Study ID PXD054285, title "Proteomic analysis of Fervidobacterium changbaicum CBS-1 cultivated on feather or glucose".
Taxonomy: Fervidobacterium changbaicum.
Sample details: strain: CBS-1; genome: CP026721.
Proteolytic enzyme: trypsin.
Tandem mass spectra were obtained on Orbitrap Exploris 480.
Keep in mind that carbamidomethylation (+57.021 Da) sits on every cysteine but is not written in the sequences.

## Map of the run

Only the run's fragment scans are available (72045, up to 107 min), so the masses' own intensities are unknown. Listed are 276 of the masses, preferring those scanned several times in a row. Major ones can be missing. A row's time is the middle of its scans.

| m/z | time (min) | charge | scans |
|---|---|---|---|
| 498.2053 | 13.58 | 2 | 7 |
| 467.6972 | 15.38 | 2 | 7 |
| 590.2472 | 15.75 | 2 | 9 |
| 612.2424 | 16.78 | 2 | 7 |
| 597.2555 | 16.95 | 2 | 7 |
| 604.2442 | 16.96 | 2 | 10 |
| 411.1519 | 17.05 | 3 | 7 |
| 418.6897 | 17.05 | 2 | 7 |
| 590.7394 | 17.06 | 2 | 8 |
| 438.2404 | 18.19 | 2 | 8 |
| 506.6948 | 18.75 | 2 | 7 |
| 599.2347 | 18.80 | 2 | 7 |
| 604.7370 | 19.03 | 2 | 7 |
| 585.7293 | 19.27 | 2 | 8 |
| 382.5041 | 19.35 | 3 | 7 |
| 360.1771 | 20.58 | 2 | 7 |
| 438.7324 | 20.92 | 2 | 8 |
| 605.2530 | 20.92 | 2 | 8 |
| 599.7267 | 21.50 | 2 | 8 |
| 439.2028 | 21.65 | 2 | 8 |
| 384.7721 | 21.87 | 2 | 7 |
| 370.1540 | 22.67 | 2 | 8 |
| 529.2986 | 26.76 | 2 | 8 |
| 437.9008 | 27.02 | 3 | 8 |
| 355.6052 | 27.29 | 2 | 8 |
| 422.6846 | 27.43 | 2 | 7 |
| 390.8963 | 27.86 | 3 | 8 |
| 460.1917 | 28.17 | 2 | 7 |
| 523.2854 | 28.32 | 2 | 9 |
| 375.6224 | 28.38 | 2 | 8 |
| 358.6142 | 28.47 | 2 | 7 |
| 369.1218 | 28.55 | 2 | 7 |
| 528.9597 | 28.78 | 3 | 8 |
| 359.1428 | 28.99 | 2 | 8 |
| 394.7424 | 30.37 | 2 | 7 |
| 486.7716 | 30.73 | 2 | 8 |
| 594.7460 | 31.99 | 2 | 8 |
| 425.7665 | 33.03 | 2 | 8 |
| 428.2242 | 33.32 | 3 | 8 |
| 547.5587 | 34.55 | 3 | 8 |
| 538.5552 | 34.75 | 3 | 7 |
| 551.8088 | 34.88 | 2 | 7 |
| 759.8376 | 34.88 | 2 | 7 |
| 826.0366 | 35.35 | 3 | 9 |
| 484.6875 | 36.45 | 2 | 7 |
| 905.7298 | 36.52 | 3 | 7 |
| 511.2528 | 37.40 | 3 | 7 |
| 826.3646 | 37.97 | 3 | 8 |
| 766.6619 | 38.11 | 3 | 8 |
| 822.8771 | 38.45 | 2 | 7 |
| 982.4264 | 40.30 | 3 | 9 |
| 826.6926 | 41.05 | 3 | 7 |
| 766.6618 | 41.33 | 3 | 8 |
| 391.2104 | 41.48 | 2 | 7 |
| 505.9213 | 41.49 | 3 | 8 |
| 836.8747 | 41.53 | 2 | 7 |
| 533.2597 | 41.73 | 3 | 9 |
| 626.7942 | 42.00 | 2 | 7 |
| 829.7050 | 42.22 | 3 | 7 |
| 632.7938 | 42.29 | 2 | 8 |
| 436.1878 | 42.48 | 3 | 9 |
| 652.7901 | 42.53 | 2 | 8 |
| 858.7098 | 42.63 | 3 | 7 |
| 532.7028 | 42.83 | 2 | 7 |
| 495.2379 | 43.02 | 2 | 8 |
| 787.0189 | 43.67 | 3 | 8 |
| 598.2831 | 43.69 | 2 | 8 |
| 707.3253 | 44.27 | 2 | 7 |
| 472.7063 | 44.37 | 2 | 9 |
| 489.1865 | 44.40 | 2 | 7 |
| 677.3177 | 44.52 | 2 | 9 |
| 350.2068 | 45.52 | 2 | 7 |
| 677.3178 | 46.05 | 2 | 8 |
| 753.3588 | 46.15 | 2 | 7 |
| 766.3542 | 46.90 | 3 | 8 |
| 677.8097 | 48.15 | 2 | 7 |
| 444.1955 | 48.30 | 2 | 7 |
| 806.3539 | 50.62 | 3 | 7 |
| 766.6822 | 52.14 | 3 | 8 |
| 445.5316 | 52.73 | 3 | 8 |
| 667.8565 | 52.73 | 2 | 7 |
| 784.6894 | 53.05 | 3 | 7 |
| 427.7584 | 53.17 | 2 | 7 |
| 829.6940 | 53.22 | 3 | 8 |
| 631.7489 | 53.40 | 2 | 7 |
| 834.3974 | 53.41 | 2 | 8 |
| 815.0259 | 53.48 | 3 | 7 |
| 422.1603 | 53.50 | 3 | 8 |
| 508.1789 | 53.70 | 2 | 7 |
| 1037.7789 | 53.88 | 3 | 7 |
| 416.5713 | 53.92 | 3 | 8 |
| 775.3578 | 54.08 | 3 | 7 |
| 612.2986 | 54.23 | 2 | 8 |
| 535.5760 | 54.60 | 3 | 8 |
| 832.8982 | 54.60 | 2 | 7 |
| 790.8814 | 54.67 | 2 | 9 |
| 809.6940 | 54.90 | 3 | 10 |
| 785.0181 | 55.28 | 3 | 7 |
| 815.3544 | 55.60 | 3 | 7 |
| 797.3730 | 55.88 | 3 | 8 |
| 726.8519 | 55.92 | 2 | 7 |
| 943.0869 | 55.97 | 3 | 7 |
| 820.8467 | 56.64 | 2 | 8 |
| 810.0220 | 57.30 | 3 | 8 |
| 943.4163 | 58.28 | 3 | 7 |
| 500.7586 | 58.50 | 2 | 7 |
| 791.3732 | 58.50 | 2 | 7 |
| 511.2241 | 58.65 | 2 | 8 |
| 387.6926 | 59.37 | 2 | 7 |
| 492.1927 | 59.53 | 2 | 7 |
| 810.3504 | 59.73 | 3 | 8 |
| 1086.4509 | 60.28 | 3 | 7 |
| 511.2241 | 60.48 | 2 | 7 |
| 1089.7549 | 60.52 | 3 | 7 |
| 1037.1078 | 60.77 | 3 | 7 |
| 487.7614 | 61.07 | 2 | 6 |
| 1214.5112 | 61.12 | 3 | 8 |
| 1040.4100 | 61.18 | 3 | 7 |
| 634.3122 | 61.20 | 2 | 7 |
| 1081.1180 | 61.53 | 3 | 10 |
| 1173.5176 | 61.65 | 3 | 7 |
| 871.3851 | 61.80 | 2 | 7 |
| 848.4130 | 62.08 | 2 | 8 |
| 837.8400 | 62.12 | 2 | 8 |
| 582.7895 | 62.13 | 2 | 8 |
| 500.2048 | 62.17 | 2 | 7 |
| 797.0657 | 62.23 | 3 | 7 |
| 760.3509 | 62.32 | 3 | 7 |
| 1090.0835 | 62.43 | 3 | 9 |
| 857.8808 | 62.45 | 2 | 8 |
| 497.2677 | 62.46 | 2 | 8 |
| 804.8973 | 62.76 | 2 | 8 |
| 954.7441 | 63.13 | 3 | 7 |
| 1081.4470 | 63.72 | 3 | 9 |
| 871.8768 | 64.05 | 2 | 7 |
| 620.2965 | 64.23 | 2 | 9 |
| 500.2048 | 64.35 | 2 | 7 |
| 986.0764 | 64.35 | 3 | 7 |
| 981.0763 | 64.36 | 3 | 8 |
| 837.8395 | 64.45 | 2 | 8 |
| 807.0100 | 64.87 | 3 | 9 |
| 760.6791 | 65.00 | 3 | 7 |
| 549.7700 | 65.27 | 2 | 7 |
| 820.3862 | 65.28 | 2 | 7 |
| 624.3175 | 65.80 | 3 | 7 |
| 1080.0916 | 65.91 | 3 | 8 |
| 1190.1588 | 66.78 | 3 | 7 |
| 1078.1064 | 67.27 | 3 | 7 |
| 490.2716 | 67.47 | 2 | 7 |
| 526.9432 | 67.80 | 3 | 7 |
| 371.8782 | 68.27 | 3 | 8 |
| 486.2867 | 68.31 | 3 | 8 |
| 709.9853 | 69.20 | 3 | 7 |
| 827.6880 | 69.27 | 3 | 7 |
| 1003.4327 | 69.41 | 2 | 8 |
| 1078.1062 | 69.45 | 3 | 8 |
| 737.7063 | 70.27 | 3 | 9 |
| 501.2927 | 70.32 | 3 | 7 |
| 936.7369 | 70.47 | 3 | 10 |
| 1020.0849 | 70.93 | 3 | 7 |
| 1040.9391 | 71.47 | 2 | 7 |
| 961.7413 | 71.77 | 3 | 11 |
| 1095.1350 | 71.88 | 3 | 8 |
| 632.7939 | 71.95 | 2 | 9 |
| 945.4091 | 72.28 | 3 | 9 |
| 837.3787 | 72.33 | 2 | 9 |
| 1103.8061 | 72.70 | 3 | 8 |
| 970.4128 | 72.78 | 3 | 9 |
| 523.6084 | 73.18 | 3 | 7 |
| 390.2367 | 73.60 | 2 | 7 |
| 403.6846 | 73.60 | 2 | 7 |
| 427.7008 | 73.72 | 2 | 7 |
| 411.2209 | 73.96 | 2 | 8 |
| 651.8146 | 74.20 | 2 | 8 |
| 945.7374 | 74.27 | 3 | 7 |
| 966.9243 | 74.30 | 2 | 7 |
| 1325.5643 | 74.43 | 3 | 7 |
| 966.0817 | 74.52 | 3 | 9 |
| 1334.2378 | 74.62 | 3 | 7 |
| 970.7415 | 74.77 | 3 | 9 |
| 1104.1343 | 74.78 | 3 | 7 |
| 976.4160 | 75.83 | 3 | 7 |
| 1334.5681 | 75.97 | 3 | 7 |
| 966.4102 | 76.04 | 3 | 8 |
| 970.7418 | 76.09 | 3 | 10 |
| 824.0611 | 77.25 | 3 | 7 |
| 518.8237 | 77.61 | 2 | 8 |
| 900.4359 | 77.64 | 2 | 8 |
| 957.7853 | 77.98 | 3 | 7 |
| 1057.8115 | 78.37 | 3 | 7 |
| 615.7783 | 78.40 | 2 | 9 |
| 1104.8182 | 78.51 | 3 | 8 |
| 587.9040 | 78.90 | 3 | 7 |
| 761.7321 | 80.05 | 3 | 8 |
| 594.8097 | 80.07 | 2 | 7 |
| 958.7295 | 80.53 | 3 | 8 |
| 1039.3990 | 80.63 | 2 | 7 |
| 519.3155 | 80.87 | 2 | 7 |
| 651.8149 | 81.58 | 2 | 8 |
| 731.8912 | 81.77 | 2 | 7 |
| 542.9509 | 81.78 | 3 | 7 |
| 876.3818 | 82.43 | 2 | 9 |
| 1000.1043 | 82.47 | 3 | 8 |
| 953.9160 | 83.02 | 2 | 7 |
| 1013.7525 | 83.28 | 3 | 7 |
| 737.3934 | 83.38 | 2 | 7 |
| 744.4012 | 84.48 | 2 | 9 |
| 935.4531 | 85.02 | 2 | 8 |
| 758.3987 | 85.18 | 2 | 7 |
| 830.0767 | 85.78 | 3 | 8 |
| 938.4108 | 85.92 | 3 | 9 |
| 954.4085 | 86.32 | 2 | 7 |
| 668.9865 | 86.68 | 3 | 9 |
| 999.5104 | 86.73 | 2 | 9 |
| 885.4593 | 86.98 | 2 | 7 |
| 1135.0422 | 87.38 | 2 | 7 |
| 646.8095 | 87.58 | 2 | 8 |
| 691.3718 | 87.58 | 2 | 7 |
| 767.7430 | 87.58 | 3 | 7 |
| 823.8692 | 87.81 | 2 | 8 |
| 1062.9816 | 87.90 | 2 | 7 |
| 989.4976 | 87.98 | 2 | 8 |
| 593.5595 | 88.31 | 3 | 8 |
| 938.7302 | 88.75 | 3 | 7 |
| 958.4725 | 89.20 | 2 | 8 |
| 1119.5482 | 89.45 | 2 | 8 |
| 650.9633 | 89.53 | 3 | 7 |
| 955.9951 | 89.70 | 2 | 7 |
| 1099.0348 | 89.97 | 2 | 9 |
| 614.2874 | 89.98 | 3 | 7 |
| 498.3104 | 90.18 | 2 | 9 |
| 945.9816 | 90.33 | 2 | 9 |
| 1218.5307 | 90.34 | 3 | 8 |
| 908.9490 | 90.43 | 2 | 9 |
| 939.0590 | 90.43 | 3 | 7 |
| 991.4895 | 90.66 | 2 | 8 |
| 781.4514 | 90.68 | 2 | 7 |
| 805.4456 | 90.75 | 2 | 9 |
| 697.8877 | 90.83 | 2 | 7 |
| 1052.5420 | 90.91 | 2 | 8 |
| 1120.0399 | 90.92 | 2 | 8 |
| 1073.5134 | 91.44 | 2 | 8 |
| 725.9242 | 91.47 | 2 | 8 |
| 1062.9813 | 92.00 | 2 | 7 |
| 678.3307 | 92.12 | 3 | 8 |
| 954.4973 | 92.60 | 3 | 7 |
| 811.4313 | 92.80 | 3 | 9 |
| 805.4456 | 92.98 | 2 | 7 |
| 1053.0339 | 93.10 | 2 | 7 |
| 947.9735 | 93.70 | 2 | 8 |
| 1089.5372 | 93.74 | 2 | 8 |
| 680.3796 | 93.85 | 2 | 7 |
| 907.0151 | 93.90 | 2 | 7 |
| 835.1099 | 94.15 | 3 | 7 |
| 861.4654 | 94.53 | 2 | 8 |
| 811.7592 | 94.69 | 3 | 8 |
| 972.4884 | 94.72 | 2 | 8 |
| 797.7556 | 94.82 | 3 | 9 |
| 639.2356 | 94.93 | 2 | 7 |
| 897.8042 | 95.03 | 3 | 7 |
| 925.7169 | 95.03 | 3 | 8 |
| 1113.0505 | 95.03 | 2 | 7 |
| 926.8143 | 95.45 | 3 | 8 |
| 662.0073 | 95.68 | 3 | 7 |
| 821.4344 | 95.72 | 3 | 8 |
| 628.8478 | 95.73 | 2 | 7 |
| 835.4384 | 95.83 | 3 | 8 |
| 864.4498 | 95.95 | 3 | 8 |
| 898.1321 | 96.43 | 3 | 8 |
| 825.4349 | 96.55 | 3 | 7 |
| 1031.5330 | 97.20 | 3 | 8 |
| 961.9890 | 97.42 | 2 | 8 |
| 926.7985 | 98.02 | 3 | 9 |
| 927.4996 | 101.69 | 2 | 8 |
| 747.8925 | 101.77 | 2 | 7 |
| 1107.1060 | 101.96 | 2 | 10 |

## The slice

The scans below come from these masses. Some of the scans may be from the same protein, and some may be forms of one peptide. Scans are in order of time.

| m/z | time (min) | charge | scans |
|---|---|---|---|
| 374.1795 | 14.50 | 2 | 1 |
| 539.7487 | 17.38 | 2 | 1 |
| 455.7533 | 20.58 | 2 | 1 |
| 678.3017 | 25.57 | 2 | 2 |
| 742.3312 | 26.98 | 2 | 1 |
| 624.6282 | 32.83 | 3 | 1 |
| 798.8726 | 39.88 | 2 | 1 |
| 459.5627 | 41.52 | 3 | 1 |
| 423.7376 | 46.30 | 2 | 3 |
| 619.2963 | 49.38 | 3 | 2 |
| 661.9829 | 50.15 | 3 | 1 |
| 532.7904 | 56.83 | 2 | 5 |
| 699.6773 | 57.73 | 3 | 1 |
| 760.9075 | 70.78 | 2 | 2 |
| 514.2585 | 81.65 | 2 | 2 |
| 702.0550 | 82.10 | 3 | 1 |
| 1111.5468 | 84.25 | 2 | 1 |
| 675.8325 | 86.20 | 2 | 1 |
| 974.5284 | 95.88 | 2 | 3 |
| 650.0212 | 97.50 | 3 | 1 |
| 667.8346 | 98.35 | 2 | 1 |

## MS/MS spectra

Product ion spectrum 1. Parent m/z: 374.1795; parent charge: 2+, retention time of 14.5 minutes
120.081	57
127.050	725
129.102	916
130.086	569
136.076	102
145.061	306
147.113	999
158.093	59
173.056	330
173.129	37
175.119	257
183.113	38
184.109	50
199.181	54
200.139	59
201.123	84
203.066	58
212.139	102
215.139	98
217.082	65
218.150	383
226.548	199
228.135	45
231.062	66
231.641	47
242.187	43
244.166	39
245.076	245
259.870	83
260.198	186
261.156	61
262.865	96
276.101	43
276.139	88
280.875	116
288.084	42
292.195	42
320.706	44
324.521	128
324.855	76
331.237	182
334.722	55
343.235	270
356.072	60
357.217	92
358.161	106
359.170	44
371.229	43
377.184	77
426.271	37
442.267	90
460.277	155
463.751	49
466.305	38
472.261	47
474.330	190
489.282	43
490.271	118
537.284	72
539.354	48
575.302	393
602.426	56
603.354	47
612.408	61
Likeliest peptide: GDDELAK [98%]
Source protein: PLP-dependent aminotransferase family protein (CBS1_01045, A0ABX5QUP2)
Ion assignments: 129.102: y1-H2O, 130.086: y1-NH3, 145.061: a2, 147.113: y1, 173.056: b2, 200.139: y2-H2O, 201.123: y2-NH3, 218.150: y2, 288.084: b3, 331.237: y3, 358.161: int(DEL), 442.267: y4-H2O, 460.277: y4, 575.302: y5

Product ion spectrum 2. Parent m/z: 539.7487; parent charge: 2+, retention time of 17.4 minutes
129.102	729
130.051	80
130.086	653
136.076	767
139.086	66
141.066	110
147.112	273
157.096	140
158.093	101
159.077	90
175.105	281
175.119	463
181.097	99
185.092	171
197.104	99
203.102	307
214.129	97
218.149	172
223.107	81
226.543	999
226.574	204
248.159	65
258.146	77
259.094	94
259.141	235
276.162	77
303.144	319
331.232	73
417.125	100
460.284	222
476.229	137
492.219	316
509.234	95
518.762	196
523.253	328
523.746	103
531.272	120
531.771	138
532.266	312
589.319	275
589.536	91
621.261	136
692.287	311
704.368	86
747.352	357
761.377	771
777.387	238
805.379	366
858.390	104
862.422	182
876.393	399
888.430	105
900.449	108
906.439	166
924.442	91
Compared with scan 1, the neutral mass is about 331.14 Da heavier. Shared peaks include that scan's y1, y2 and y3.
Likeliest peptide: TTEGDDELAK [99%]
Source protein: PLP-dependent aminotransferase family protein (CBS1_01045, A0ABX5QUP2)
Ion assignments: 129.102: y1-H2O, 130.086: y1-NH3, 147.112: y1, 175.105: a2, 185.092: b2-H2O, 203.102: b2, 218.149: y2, 331.232: y3, 417.125: int(EGDD), 747.352: y7, 858.390: y8-H2O, 876.393: y8

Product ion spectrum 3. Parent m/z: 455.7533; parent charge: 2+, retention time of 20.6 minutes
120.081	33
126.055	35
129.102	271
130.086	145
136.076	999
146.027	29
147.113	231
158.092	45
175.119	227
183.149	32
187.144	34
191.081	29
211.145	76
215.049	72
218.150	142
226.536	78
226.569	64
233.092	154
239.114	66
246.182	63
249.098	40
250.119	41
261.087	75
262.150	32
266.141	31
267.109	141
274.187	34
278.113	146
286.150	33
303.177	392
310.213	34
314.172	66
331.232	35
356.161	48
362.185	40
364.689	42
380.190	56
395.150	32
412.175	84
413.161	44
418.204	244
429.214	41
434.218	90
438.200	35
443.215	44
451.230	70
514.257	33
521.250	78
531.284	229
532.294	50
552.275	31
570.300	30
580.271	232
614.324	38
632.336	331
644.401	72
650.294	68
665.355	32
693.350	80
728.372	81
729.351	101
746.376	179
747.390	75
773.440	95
Likeliest peptide: HELAEIAK [99%]
Source protein: PLP-dependent aminotransferase family protein (CBS1_01045, A0ABX5QUP2)
Ion assignments: 129.102: y1-H2O, 130.086: y1-NH3, 147.113: y1, 218.150: y2, 239.114: a2, 249.098: b2-H2O, 267.109: b2, 314.172: int(ELA), 331.232: y3, 362.185: b3-H2O, 380.190: b3, 443.215: int(ELAE), 451.230: b4, 552.275: a5, 580.271: b5, 644.401: y6, 693.350: b6, 746.376: b7-H2O, 773.440: y7

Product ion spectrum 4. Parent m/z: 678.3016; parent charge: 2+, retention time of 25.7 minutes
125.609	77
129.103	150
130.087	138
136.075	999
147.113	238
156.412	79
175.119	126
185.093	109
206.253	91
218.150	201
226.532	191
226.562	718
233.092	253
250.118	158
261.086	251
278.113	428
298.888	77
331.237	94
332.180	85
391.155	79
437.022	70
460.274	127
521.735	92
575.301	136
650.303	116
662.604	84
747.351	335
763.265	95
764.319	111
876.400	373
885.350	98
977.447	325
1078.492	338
Against scan 2, the neutral mass is about 277.11 Da heavier. Shared peaks include scan 2's y1, y2, y3, y7 and y8.
Likeliest peptide: YNTTEGDDELAK [99%]
Source protein: PLP-dependent aminotransferase family protein (CBS1_01045, A0ABX5QUP2)
Ion assignments: 129.103: y1-H2O, 130.087: y1-NH3, 136.075: Y immonium, 147.113: y1, 218.150: y2, 250.118: a2, 261.086: b2-NH3, 278.113: b2, 331.237: y3, 460.274: y4, 575.301: y5, 747.351: y7, 876.400: y8, 977.447: y9, 1078.492: y10

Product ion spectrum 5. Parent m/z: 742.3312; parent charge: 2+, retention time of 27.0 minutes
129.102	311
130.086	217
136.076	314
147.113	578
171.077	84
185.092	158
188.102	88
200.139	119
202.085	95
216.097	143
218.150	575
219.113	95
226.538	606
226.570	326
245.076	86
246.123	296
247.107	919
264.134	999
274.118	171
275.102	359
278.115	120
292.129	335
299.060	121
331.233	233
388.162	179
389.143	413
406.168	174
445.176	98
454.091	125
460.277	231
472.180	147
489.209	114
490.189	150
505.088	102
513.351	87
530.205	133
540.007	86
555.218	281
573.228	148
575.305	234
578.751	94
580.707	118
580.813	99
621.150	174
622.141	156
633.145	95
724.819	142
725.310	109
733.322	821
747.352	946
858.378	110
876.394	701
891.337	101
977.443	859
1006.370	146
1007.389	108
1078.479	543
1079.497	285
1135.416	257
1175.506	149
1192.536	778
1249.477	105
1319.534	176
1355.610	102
Compared with scan 4, this peptide measures about 128.06 Da heavier. Shared peaks include that scan's y2, y3, y4, y5, y7, y8, y9 and y10. Moved by the same mass: scan 4's b2 to 406.168 (b3 here).
Likeliest peptide: QYNTTEGDDELAK [99%]
Source protein: PLP-dependent aminotransferase family protein (CBS1_01045, A0ABX5QUP2)
Ion assignments: 129.102: y1-H2O, 130.086: y1-NH3, 136.076: Y immonium, 147.113: y1, 188.102: int(NT-CO), 200.139: y2-H2O, 216.097: int(NT), 218.150: y2, 245.076: int(DE), 264.134: a2, 274.118: b2-H2O, 275.102: b2-NH3, 278.115: int(YN), 292.129: b2, 331.233: y3, 388.162: b3-H2O, 389.143: b3-NH3, 406.168: b3, 460.277: y4, 489.209: b4-H2O, 490.189: b4-NH3, 575.305: y5, 733.322: parent-H2O(2+), 747.352: y7, 858.378: y8-H2O, 876.394: y8, 977.443: y9, 1006.370: b9-H2O, 1078.479: y10, 1135.416: b10-H2O, 1175.506: y11-NH3, 1192.536: y11, 1249.477: b11-NH3, 1319.534: b12-H2O

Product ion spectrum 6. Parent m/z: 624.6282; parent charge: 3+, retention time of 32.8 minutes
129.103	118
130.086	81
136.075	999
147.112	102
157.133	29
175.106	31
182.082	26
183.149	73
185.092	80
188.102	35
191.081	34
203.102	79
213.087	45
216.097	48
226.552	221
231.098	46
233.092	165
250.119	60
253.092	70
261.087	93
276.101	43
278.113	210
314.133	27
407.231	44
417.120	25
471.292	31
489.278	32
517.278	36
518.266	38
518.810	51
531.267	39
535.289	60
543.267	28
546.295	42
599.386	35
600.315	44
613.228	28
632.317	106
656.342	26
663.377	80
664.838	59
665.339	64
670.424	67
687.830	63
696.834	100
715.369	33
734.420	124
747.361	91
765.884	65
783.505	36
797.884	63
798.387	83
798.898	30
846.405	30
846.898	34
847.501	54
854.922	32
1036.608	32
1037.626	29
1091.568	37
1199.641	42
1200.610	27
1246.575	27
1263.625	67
Relative to scan 4, this peptide measures about 516.27 Da heavier. Recurring here: scan 4's b2 and y1. Moved by the same mass: that scan's y2 to 734.420 (y6 here), y3 to 847.501 (y7 here), y5 to 1091.568 (y9 here), y7 to 1263.625 (y11 here).
Likeliest peptide: YNTTEGDDELAKQM[Oxidation]IK [99%]
Source protein: PLP-dependent aminotransferase family protein (CBS1_01045, A0ABX5QUP2)
Ion assignments: 129.103: y1-H2O, 130.086: y1-NH3, 136.075: Y immonium, 147.112: y1, 175.106: int(TT-CO), 185.092: int(TT-H2O), 188.102: int(NT-CO), 203.102: int(TT), 213.087: int(TE-H2O), 216.097: int(NT), 231.098: int(TE), 250.119: a2, 261.087: b2-NH3, 276.101: int(QM[Oxidation]), 278.113: b2, 407.231: y3, 471.292: y4-CH4SO, 517.278: y4-H2O, 518.266: y4-NH3, 535.289: y4, 546.295: y9(2+), 599.386: y5-CH4SO, 600.315: y11-CH4SO(2+), 632.317: y11(2+), 663.377: y5, 664.838: y12-CH4SO(2+), 665.339: y12-CH4SO(2+)+i, 670.424: y6-CH4SO, 687.830: y12-H2O(2+), 696.834: y12(2+), 734.420: y6, 747.361: y13(2+), 765.884: y14-CH4SO(2+), 783.505: y7-CH4SO, 797.884: y14(2+), 798.387: y14(2+)+i, 847.501: y7, 1091.568: y9, 1263.625: y11

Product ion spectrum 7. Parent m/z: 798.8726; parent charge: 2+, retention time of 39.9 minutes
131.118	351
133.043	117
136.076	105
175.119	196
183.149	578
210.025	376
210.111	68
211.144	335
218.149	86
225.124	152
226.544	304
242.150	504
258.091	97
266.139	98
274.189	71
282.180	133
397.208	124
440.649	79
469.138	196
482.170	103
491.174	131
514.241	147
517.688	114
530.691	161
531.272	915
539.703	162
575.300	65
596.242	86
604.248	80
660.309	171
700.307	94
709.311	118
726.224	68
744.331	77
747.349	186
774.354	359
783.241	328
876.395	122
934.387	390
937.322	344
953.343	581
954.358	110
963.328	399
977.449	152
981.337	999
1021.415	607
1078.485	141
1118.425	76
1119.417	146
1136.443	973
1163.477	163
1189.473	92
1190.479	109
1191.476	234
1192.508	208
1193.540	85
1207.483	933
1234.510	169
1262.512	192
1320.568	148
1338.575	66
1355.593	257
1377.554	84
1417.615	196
Compared with scan 5, this peptide measures about 113.08 Da heavier. The peaks in common include scan 5's y2, y5, y7, y8, y9 and y10.
Likeliest peptide: LQYNTTEGDDELAK [90%]
Source protein: PLP-dependent aminotransferase family protein (CBS1_01045, A0ABX5QUP2)
Ion assignments: 136.076: Y immonium, 218.149: y2, 225.124: b2-NH3, 242.150: b2, 575.300: y5, 747.349: y7, 876.395: y8, 977.449: y9, 1078.485: y10, 1338.575: y12-NH3, 1355.593: y12

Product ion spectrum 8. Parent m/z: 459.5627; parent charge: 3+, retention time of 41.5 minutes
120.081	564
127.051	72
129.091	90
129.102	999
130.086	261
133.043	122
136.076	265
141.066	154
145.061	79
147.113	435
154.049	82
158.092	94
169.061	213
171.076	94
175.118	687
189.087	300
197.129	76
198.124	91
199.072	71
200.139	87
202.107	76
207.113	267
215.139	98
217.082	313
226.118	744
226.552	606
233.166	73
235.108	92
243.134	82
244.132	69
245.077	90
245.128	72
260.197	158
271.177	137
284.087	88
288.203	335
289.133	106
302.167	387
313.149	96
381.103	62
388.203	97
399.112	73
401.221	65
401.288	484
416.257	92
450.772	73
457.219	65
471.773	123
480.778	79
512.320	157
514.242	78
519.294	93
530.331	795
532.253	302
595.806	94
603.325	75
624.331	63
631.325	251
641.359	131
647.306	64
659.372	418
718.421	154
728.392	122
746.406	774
Likeliest peptide: EGDDELAKQMIK [90%]
Source protein: PLP-dependent aminotransferase family protein (CBS1_01045, A0ABX5QUP2)
Ion assignments: 129.102: y1-H2O, 130.086: y1-NH3, 147.113: y1, 169.061: b2-H2O, 260.197: y2, 284.087: b3-H2O, 399.112: b4-H2O, 416.257: y7(2+), 471.773: y8-H2O(2+), 480.778: y8(2+), 519.294: y4, 595.806: y10(2+), 718.421: y6

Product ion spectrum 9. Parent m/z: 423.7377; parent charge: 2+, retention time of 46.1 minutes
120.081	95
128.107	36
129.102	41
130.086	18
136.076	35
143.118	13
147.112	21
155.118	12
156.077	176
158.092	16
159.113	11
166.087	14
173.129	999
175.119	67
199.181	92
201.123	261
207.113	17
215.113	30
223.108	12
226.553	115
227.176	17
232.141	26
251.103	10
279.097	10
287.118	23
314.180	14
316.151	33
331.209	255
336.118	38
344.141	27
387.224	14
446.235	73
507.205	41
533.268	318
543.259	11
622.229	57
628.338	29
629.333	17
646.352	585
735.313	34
Likeliest peptide: SILSDVGR [99%]
Source protein: PLP-dependent aminotransferase family protein (CBS1_01045, A0ABX5QUP2)
Ion assignments: 158.092: y1-NH3, 173.129: a2, 175.119: y1, 199.181: int(IL-CO), 201.123: b2, 215.113: y2-NH3, 227.176: int(IL), 232.141: y2, 314.180: y3-NH3, 316.151: int(LSD), 331.209: y3, 446.235: y4, 533.268: y5, 628.338: y6-H2O, 646.352: y6

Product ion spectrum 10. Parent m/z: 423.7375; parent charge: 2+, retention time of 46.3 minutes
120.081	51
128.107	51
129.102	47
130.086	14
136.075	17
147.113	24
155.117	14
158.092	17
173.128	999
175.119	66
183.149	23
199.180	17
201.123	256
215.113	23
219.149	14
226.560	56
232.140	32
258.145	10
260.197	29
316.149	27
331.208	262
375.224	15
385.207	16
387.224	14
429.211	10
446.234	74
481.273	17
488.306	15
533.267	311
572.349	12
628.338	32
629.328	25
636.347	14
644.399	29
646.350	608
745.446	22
The same precursor as scan 9 and at about the same time. Recurring here: scan 9's b2, y1, y2, y3, y4, y5 and y6.
Likeliest peptide: SILSDVGR [99%]
Source protein: PLP-dependent aminotransferase family protein (CBS1_01045, A0ABX5QUP2)
Ion assignments: 158.092: y1-NH3, 173.128: a2, 175.119: y1, 201.123: b2, 215.113: y2-NH3, 232.140: y2, 316.149: int(LSD), 331.208: y3, 429.211: y4-NH3, 446.234: y4, 533.267: y5, 628.338: y6-H2O, 629.328: y6-NH3, 646.350: y6

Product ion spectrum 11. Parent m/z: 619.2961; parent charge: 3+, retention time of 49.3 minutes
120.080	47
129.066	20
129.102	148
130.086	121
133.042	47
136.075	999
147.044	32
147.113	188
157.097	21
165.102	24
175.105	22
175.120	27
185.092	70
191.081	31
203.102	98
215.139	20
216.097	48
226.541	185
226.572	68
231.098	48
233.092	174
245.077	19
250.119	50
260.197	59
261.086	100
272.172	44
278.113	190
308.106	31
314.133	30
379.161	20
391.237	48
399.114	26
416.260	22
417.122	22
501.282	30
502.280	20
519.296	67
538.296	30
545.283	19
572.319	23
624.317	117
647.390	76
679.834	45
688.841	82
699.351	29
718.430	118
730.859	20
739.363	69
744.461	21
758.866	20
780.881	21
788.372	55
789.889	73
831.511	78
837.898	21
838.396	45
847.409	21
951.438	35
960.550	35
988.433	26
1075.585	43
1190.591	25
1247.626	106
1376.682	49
Compared with scan 6, this peptide measures about 16.00 Da lighter. The peaks in common include scan 6's b2 and y1. Shifted by that mass: that scan's y3 to 391.237, y4 to 519.296, y5 to 647.390, y6 to 718.430, y7 to 831.511.
Likeliest peptide: YNTTEGDDELAKQMIK [99%]
Source protein: PLP-dependent aminotransferase family protein (CBS1_01045, A0ABX5QUP2)
Ion assignments: 129.102: y1-H2O, 130.086: y1-NH3, 136.075: Y immonium, 147.113: y1, 185.092: int(TT-H2O), 203.102: int(TT), 216.097: int(NT), 231.098: int(TE), 245.077: int(DE), 250.119: a2, 260.197: y2, 261.086: b2-NH3, 278.113: b2, 379.161: b3, 391.237: y3, 416.260: y7(2+), 417.122: int(EGDD), 501.282: y4-H2O, 519.296: y4, 538.296: y9(2+), 624.317: y11(2+), 647.390: y5, 679.834: y12-H2O(2+), 688.841: y12(2+), 718.430: y6, 739.363: y13(2+), 780.881: y14-H2O(2+), 789.889: y14(2+), 831.511: y7, 837.898: y15-H2O(2+), 838.396: y15-NH3(2+), 960.550: y8, 1075.585: y9, 1247.626: y11, 1376.682: y12

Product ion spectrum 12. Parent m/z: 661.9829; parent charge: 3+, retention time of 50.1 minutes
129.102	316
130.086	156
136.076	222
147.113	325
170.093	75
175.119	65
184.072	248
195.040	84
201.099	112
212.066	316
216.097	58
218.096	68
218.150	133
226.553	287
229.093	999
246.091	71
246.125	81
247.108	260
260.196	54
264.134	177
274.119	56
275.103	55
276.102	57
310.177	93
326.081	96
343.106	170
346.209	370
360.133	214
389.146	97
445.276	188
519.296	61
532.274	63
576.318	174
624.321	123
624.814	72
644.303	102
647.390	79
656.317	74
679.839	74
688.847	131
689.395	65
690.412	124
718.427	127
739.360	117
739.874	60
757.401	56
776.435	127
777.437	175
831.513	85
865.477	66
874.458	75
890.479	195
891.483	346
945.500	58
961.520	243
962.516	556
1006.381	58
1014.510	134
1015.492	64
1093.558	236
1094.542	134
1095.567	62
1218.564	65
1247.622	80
Compared with scan 11, the neutral mass is about 128.06 Da heavier. Shared peaks include that scan's y4, y5, y6, y7, y11, y11(2+), y12(2+) and y13(2+).
Likeliest peptide: QYNTTEGDDELAKQMIK [99%]
Source protein: PLP-dependent aminotransferase family protein (CBS1_01045, A0ABX5QUP2)
Ion assignments: 129.102: y1-H2O, 130.086: y1-NH3, 136.076: Y immonium, 147.113: y1, 260.196: y2, 264.134: a2, 274.119: b2-H2O, 275.103: b2-NH3, 389.146: b3-NH3, 519.296: y4, 624.321: y11(2+), 647.390: y5, 679.839: y12-H2O(2+), 688.847: y12(2+), 718.427: y6, 739.360: y13(2+), 831.513: y7, 1006.381: b9-H2O, 1247.622: y11

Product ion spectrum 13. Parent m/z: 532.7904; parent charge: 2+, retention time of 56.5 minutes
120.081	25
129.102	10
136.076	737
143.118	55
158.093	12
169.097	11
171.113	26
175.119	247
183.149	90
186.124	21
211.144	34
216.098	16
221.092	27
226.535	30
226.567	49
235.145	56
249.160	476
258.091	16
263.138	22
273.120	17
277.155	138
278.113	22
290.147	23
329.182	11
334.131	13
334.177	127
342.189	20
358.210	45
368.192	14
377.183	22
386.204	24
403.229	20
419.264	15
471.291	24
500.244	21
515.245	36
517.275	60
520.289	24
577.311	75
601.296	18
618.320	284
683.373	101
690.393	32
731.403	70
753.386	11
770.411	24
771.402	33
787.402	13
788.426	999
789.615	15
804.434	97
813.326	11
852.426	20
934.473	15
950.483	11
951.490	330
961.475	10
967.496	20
Likeliest peptide: IYGITNLDR [99%]
Source protein: PLP-dependent aminotransferase family protein (CBS1_01045, A0ABX5QUP2)
Ion assignments: 136.076: Y immonium, 143.118: int(GI-CO), 158.093: y1-NH3, 171.113: int(GI), 175.119: y1, 216.098: int(TN), 221.092: int(YG), 249.160: a2, 273.120: y2-NH3, 277.155: b2, 290.147: y2, 329.182: int(ITN), 334.177: b3, 386.204: y3-NH3, 403.229: y3, 500.244: y4-NH3, 517.275: y4, 601.296: y5-NH3, 618.320: y5, 731.403: y6, 770.411: y7-H2O, 771.402: y7-NH3, 788.426: y7, 951.490: y8
Likely also present: VYNLGPTFR (2+), giving 263.138: b2, 377.183: b3, 520.289: y4, 577.311: y5, 690.393: y6, 804.434: y7, 967.496: y8

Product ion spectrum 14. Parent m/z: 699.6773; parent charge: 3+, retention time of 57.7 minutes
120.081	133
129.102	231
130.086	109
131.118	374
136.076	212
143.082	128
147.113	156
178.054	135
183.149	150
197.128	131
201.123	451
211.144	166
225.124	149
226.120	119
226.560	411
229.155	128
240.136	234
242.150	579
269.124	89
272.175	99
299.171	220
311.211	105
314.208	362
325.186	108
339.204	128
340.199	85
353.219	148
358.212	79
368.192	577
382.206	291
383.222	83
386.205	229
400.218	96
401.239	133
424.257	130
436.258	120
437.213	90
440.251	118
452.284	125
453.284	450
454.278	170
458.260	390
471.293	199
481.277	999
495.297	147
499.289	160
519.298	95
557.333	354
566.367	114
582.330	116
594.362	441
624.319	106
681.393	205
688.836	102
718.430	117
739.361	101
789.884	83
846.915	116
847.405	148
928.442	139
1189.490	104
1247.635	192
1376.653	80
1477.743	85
Against scan 12, this peptide measures about 113.08 Da heavier. Shared peaks include that scan's y1, y4, y6, y11, y11(2+), y12(2+) and y13(2+).
Likeliest peptide: LQYNTTEGDDELAKQMIK [99%]
Source protein: PLP-dependent aminotransferase family protein (CBS1_01045, A0ABX5QUP2)
Ion assignments: 129.102: y1-H2O, 130.086: y1-NH3, 136.076: Y immonium, 147.113: y1, 225.124: b2-NH3, 242.150: b2, 519.298: y4, 624.319: y11(2+), 688.836: y12(2+), 718.430: y6, 739.361: y13(2+), 789.884: y14(2+), 846.915: y15(2+), 928.442: y16(2+), 1247.635: y11, 1376.653: y12, 1477.743: y13

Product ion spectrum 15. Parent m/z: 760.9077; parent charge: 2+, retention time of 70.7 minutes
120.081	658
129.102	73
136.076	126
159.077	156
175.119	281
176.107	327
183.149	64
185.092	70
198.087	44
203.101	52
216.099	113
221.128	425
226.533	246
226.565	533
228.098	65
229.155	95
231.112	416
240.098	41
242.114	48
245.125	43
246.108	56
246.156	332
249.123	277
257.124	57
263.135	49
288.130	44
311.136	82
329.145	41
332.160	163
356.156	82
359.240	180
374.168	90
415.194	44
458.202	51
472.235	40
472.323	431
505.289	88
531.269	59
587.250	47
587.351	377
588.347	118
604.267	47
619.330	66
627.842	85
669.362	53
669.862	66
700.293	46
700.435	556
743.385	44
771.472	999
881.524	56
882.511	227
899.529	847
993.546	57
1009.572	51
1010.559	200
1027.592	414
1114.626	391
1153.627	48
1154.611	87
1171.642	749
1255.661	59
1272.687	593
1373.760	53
Likeliest peptide: FTTGSQQALDLIAR [99%]
Source protein: PLP-dependent aminotransferase family protein (CBS1_01045, A0ABX5QUP2)
Ion assignments: 120.081: F immonium, 159.077: int(TG), 175.119: y1, 185.092: int(TT-H2O), 198.087: int(SQ-H2O), 203.101: int(TT), 216.099: int(SQ), 221.128: a2, 228.098: int(TGS-H2O), 231.112: b2-H2O, 246.108: int(TGS), 246.156: y2, 249.123: b2, 257.124: int(QQ), 332.160: b3-H2O, 359.240: y3, 374.168: int(TGSQ), 415.194: int(SQQA), 472.323: y4, 505.289: y9-H2O(2+), 587.351: y5, 604.267: b6-H2O, 627.842: y12-H2O(2+), 700.435: y6, 771.472: y7, 881.524: y8-H2O, 882.511: y8-NH3, 899.529: y8, 1009.572: y9-H2O, 1010.559: y9-NH3, 1027.592: y9, 1114.626: y10, 1153.627: y11-H2O, 1154.611: y11-NH3, 1171.642: y11, 1255.661: y12-NH3, 1272.687: y12

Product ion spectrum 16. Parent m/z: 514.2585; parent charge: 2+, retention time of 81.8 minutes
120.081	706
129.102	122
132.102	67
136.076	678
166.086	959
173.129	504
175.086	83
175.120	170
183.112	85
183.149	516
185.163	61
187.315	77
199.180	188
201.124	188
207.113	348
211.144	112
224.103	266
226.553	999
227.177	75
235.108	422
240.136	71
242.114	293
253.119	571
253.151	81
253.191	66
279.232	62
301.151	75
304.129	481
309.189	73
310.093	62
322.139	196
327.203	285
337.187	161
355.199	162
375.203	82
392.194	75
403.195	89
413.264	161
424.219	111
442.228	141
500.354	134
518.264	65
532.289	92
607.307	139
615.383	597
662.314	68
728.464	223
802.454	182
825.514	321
Likeliest peptide: YASVPGSISF [99%]
Source protein: PLP-dependent aminotransferase family protein (CBS1_01045, A0ABX5QUP2)
Ion assignments: 120.081: F immonium, 136.076: Y immonium, 166.086: y1, 173.129: int(SI-CO), 183.112: int(SI-H2O), 201.124: int(SI), 207.113: a2, 224.103: int(PGS-H2O), 235.108: b2, 242.114: int(PGS), 253.119: y2, 304.129: b3-H2O, 322.139: b3, 355.199: int(ASVP), 403.195: b4-H2O, 442.228: int(PGSIS), 518.264: b5, 607.307: y6, 662.314: b7

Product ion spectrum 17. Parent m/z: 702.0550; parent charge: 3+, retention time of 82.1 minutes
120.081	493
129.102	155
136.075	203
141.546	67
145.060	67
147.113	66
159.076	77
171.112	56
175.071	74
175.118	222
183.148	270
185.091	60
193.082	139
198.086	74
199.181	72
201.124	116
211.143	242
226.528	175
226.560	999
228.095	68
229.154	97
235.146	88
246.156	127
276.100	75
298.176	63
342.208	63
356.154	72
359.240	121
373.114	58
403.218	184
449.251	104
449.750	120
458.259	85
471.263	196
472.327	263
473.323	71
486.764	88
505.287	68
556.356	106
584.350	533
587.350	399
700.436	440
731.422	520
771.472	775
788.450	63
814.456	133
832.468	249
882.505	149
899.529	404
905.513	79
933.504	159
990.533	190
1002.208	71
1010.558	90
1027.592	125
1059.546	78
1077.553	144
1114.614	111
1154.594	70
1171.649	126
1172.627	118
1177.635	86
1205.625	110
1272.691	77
Compared with scan 15, the neutral mass is about 583.34 Da heavier. Shared peaks include that scan's y5, y6, y7, y8, y9, y10, y11 and y12. Shifted by that mass: that scan's b2 to 832.468 (b7 here).
Likeliest peptide: RSNLLFTTGSQQALDLIAR [99%]
Source protein: PLP-dependent aminotransferase family protein (CBS1_01045, A0ABX5QUP2)
Ion assignments: 120.081: F immonium, 145.060: int(GS), 159.076: int(TG), 175.118: y1, 246.156: y2, 342.208: y3-NH3, 359.240: y3, 458.259: b8-H2O(2+), 471.263: b4, 472.327: y4, 486.764: b9-H2O(2+), 505.287: y9-H2O(2+), 556.356: a5, 584.350: b5, 587.350: y5, 700.436: y6, 731.422: b6, 771.472: y7, 814.456: b7-H2O, 832.468: b7, 882.505: y8-NH3, 899.529: y8, 905.513: a8, 933.504: b8, 990.533: b9, 1010.558: y9-NH3, 1027.592: y9, 1059.546: b10-H2O, 1077.553: b10, 1114.614: y10, 1171.649: y11, 1177.635: a11, 1205.625: b11, 1272.691: y12

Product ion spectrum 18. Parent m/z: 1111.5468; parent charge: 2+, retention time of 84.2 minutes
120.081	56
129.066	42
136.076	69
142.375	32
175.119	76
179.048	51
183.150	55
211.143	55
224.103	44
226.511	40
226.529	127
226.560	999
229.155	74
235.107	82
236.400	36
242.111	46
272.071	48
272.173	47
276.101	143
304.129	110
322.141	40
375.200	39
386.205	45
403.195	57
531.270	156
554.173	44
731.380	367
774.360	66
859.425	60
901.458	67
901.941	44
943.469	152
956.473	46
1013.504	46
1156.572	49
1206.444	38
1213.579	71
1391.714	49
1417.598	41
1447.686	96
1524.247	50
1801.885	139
Compared with scan 16, this peptide measures about 1194.58 Da heavier. Recurring here: that scan's b2 and b3. Moved by the same mass: that scan's y2 to 1447.686 (y14 here), y6 to 1801.885 (y18 here).
Likeliest peptide: YASVPGSISFGGGVPDPNTFPR [90%]
Source protein: PLP-dependent aminotransferase family protein (CBS1_01045, A0ABX5QUP2)
Ion assignments: 120.081: F immonium, 136.076: Y immonium, 175.119: y1, 224.103: int(PGS-H2O), 235.107: b2, 242.111: int(PGS), 272.173: y2, 304.129: b3-H2O, 322.141: b3, 403.195: b4-H2O, 731.380: y6, 901.458: y18(2+), 943.469: y8, 1156.572: y11, 1213.579: y12, 1447.686: y14, 1801.885: y18

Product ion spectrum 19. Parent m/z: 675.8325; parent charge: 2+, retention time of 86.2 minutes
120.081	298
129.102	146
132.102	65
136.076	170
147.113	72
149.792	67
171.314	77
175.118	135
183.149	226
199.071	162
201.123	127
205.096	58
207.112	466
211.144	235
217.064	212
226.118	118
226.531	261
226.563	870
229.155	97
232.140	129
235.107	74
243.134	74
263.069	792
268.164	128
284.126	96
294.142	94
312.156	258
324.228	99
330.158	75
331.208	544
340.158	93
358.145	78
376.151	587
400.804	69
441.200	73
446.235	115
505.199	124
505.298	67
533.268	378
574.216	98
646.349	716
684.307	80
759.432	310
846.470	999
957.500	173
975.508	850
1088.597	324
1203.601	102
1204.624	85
Relative to scan 9, the neutral mass is about 504.19 Da heavier. The peaks in common include scan 9's y1, y2, y3, y4, y5 and y6.
Likeliest peptide: M[Oxidation]DLESILSDVGR [99%]
Source protein: PLP-dependent aminotransferase family protein (CBS1_01045, A0ABX5QUP2)
Ion assignments: 175.118: y1, 199.071: b2-CH4SO, 201.123: int(SI), 232.140: y2, 243.134: int(LE), 263.069: b2, 312.156: b3-CH4SO, 331.208: y3, 358.145: b3-H2O, 376.151: b3, 441.200: b4-CH4SO, 446.235: y4, 505.199: b4, 533.268: y5, 574.216: b5-H2O, 646.349: y6, 759.432: y7, 846.470: y8, 957.500: y9-H2O, 975.508: y9, 1088.597: y10, 1203.601: y11

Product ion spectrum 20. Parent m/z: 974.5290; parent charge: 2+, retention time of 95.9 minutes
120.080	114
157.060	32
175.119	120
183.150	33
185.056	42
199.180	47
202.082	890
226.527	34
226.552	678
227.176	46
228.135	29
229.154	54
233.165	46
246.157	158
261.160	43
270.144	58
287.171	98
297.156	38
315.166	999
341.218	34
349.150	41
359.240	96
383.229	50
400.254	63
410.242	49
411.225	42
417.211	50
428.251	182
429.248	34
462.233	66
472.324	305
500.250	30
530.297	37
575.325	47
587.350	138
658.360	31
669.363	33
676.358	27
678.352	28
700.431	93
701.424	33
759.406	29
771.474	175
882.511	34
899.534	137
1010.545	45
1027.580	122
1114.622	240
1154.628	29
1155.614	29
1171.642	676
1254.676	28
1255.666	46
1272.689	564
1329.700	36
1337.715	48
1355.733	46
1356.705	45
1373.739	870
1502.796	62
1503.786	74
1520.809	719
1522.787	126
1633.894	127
Against scan 17, the neutral mass is about 156.10 Da lighter. The peaks in common include scan 17's y5, y6, y7, y8, y9, y10, y11 and y12. Shifted by that mass: scan 17's b4 to 315.166 (b3 here), b5 to 428.251 (b4 here), b6 to 575.325 (b5 here).
Likeliest peptide: SNLLFTTGSQQALDLIAR [99%]
Source protein: PLP-dependent aminotransferase family protein (CBS1_01045, A0ABX5QUP2)
Ion assignments: 120.080: F immonium, 175.119: y1, 185.056: b2-NH3, 199.180: int(LL-CO), 202.082: b2, 227.176: int(LL), 228.135: int(NL), 233.165: int(LF-CO), 246.157: y2, 261.160: int(LF), 287.171: a3, 297.156: b3-H2O, 315.166: b3, 341.218: int(NLL), 359.240: y3, 400.254: a4, 410.242: b4-H2O, 411.225: b4-NH3, 428.251: b4, 472.324: y4, 575.325: b5, 587.350: y5, 658.360: b6-H2O, 700.431: y6, 759.406: b7-H2O, 771.474: y7, 882.511: y8-NH3, 899.534: y8, 1027.580: y9, 1114.622: y10, 1154.628: y11-NH3, 1171.642: y11, 1254.676: y12-H2O, 1255.666: y12-NH3, 1272.689: y12, 1355.733: y13-H2O, 1356.705: y13-NH3, 1373.739: y13, 1502.796: y14-H2O, 1503.786: y14-NH3, 1520.809: y14, 1633.894: y15

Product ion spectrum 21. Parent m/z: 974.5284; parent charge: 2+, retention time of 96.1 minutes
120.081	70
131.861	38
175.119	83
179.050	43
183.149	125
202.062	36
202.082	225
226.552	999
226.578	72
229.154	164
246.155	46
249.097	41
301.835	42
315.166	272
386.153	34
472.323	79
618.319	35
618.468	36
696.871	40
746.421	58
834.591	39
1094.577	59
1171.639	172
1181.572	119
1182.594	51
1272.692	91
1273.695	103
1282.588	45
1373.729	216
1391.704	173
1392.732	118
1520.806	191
The same precursor as scan 20 and at about the same time. Recurring here: scan 20's b3, y1, y2, y4, y11, y12, y13 and y14.
Likeliest peptide: SNLLFTTGSQQALDLIAR [99%]
Source protein: PLP-dependent aminotransferase family protein (CBS1_01045, A0ABX5QUP2)
Ion assignments: 120.081: F immonium, 175.119: y1, 202.082: b2, 246.155: y2, 315.166: b3, 472.323: y4, 1171.639: y11, 1272.692: y12, 1273.695: y12+i, 1373.729: y13, 1520.806: y14

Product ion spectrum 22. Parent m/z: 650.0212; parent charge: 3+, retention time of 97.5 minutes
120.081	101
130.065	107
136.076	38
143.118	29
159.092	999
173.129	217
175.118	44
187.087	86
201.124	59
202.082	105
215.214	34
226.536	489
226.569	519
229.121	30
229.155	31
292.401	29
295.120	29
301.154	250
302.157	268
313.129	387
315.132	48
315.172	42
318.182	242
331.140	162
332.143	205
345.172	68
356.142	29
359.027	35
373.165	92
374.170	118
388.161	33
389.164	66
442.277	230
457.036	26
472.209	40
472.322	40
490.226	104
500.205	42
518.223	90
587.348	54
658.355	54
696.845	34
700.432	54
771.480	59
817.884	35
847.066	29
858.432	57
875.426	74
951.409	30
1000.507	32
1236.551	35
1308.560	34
Same neutral mass as scan 21, at another charge. Recurring here: scan 21's b2, y1 and y4.
Likeliest peptide: SNLLFTTGSQQALDLIAR [90%]
Source protein: PLP-dependent aminotransferase family protein (CBS1_01045, A0ABX5QUP2)
Ion assignments: 120.081: F immonium, 175.118: y1, 202.082: b2, 472.322: y4, 587.348: y5, 658.355: b6-H2O, 700.432: y6

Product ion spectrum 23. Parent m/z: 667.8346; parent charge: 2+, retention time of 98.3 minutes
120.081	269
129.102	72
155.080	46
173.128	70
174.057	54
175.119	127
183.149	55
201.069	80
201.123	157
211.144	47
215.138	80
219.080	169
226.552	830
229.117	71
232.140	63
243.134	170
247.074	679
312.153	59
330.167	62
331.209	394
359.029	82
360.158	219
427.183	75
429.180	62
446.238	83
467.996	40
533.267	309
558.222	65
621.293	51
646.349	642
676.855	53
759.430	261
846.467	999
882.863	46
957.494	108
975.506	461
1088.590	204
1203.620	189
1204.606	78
Compared with scan 19, the neutral mass is about 16.00 Da lighter. Recurring here: that scan's y4, y5, y6, y7, y8, y9, y10 and y11. Shifted by that mass: scan 19's b2 to 247.074, b3 to 360.158.
Likeliest peptide: MDLESILSDVGR [99%]
Source protein: PLP-dependent aminotransferase family protein (CBS1_01045, A0ABX5QUP2)
Ion assignments: 173.128: int(SI-CO), 175.119: y1, 201.123: int(SI), 215.138: int(LE-CO), 219.080: a2, 229.117: int(DL), 232.140: y2, 243.134: int(LE), 247.074: b2, 312.153: int(LES-H2O), 330.167: int(LES), 331.209: y3, 360.158: b3, 446.238: y4, 533.267: y5, 558.222: b5-H2O, 646.349: y6, 759.430: y7, 846.467: y8, 957.494: y9-H2O, 975.506: y9, 1088.590: y10, 1203.620: y11

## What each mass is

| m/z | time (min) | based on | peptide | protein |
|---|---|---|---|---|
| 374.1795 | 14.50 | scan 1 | GDDELAK | PLP-dependent aminotransferase family protein (A0ABX5QUP2) |
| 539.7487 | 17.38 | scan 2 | TTEGDDELAK | PLP-dependent aminotransferase family protein (A0ABX5QUP2) |
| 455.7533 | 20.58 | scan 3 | HELAEIAK | PLP-dependent aminotransferase family protein (A0ABX5QUP2) |
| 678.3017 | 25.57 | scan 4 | YNTTEGDDELAK | PLP-dependent aminotransferase family protein (A0ABX5QUP2) |
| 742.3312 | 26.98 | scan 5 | QYNTTEGDDELAK | PLP-dependent aminotransferase family protein (A0ABX5QUP2) |
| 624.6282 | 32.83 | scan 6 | YNTTEGDDELAKQM[Oxidation]IK | PLP-dependent aminotransferase family protein (A0ABX5QUP2) |
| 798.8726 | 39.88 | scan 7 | LQYNTTEGDDELAK | PLP-dependent aminotransferase family protein (A0ABX5QUP2) |
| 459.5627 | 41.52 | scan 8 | EGDDELAKQMIK | PLP-dependent aminotransferase family protein (A0ABX5QUP2) |
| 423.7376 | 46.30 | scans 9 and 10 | SILSDVGR | PLP-dependent aminotransferase family protein (A0ABX5QUP2) |
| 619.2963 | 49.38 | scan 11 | YNTTEGDDELAKQMIK | PLP-dependent aminotransferase family protein (A0ABX5QUP2) |
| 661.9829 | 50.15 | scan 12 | QYNTTEGDDELAKQMIK | PLP-dependent aminotransferase family protein (A0ABX5QUP2) |
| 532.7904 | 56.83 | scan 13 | IYGITNLDR | PLP-dependent aminotransferase family protein (A0ABX5QUP2) |
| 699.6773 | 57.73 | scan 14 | LQYNTTEGDDELAKQMIK | PLP-dependent aminotransferase family protein (A0ABX5QUP2) |
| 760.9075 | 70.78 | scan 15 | FTTGSQQALDLIAR | PLP-dependent aminotransferase family protein (A0ABX5QUP2) |
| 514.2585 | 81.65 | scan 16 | YASVPGSISF | PLP-dependent aminotransferase family protein (A0ABX5QUP2) |
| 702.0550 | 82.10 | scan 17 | RSNLLFTTGSQQALDLIAR | PLP-dependent aminotransferase family protein (A0ABX5QUP2) |
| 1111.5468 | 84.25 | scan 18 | YASVPGSISFGGGVPDPNTFPR | PLP-dependent aminotransferase family protein (A0ABX5QUP2) |
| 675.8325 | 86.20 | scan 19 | M[Oxidation]DLESILSDVGR | PLP-dependent aminotransferase family protein (A0ABX5QUP2) |
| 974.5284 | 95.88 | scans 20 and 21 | SNLLFTTGSQQALDLIAR | PLP-dependent aminotransferase family protein (A0ABX5QUP2) |
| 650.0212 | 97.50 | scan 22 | SNLLFTTGSQQALDLIAR | PLP-dependent aminotransferase family protein (A0ABX5QUP2) |
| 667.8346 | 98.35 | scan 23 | MDLESILSDVGR | PLP-dependent aminotransferase family protein (A0ABX5QUP2) |

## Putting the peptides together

- Scans 1, 2, 3, 4, 5, 6, 7, 8, 9, 10, 11, 12, 13, 14, 15, 16, 17, 18, 19, 20, 21, 22 and 23: 18 peptides of PLP-dependent aminotransferase family protein (CBS1_01045, A0ABX5QUP2). These scans cover residues 1-12, 25-54, 65-82 and 87-113 of its 411 residues.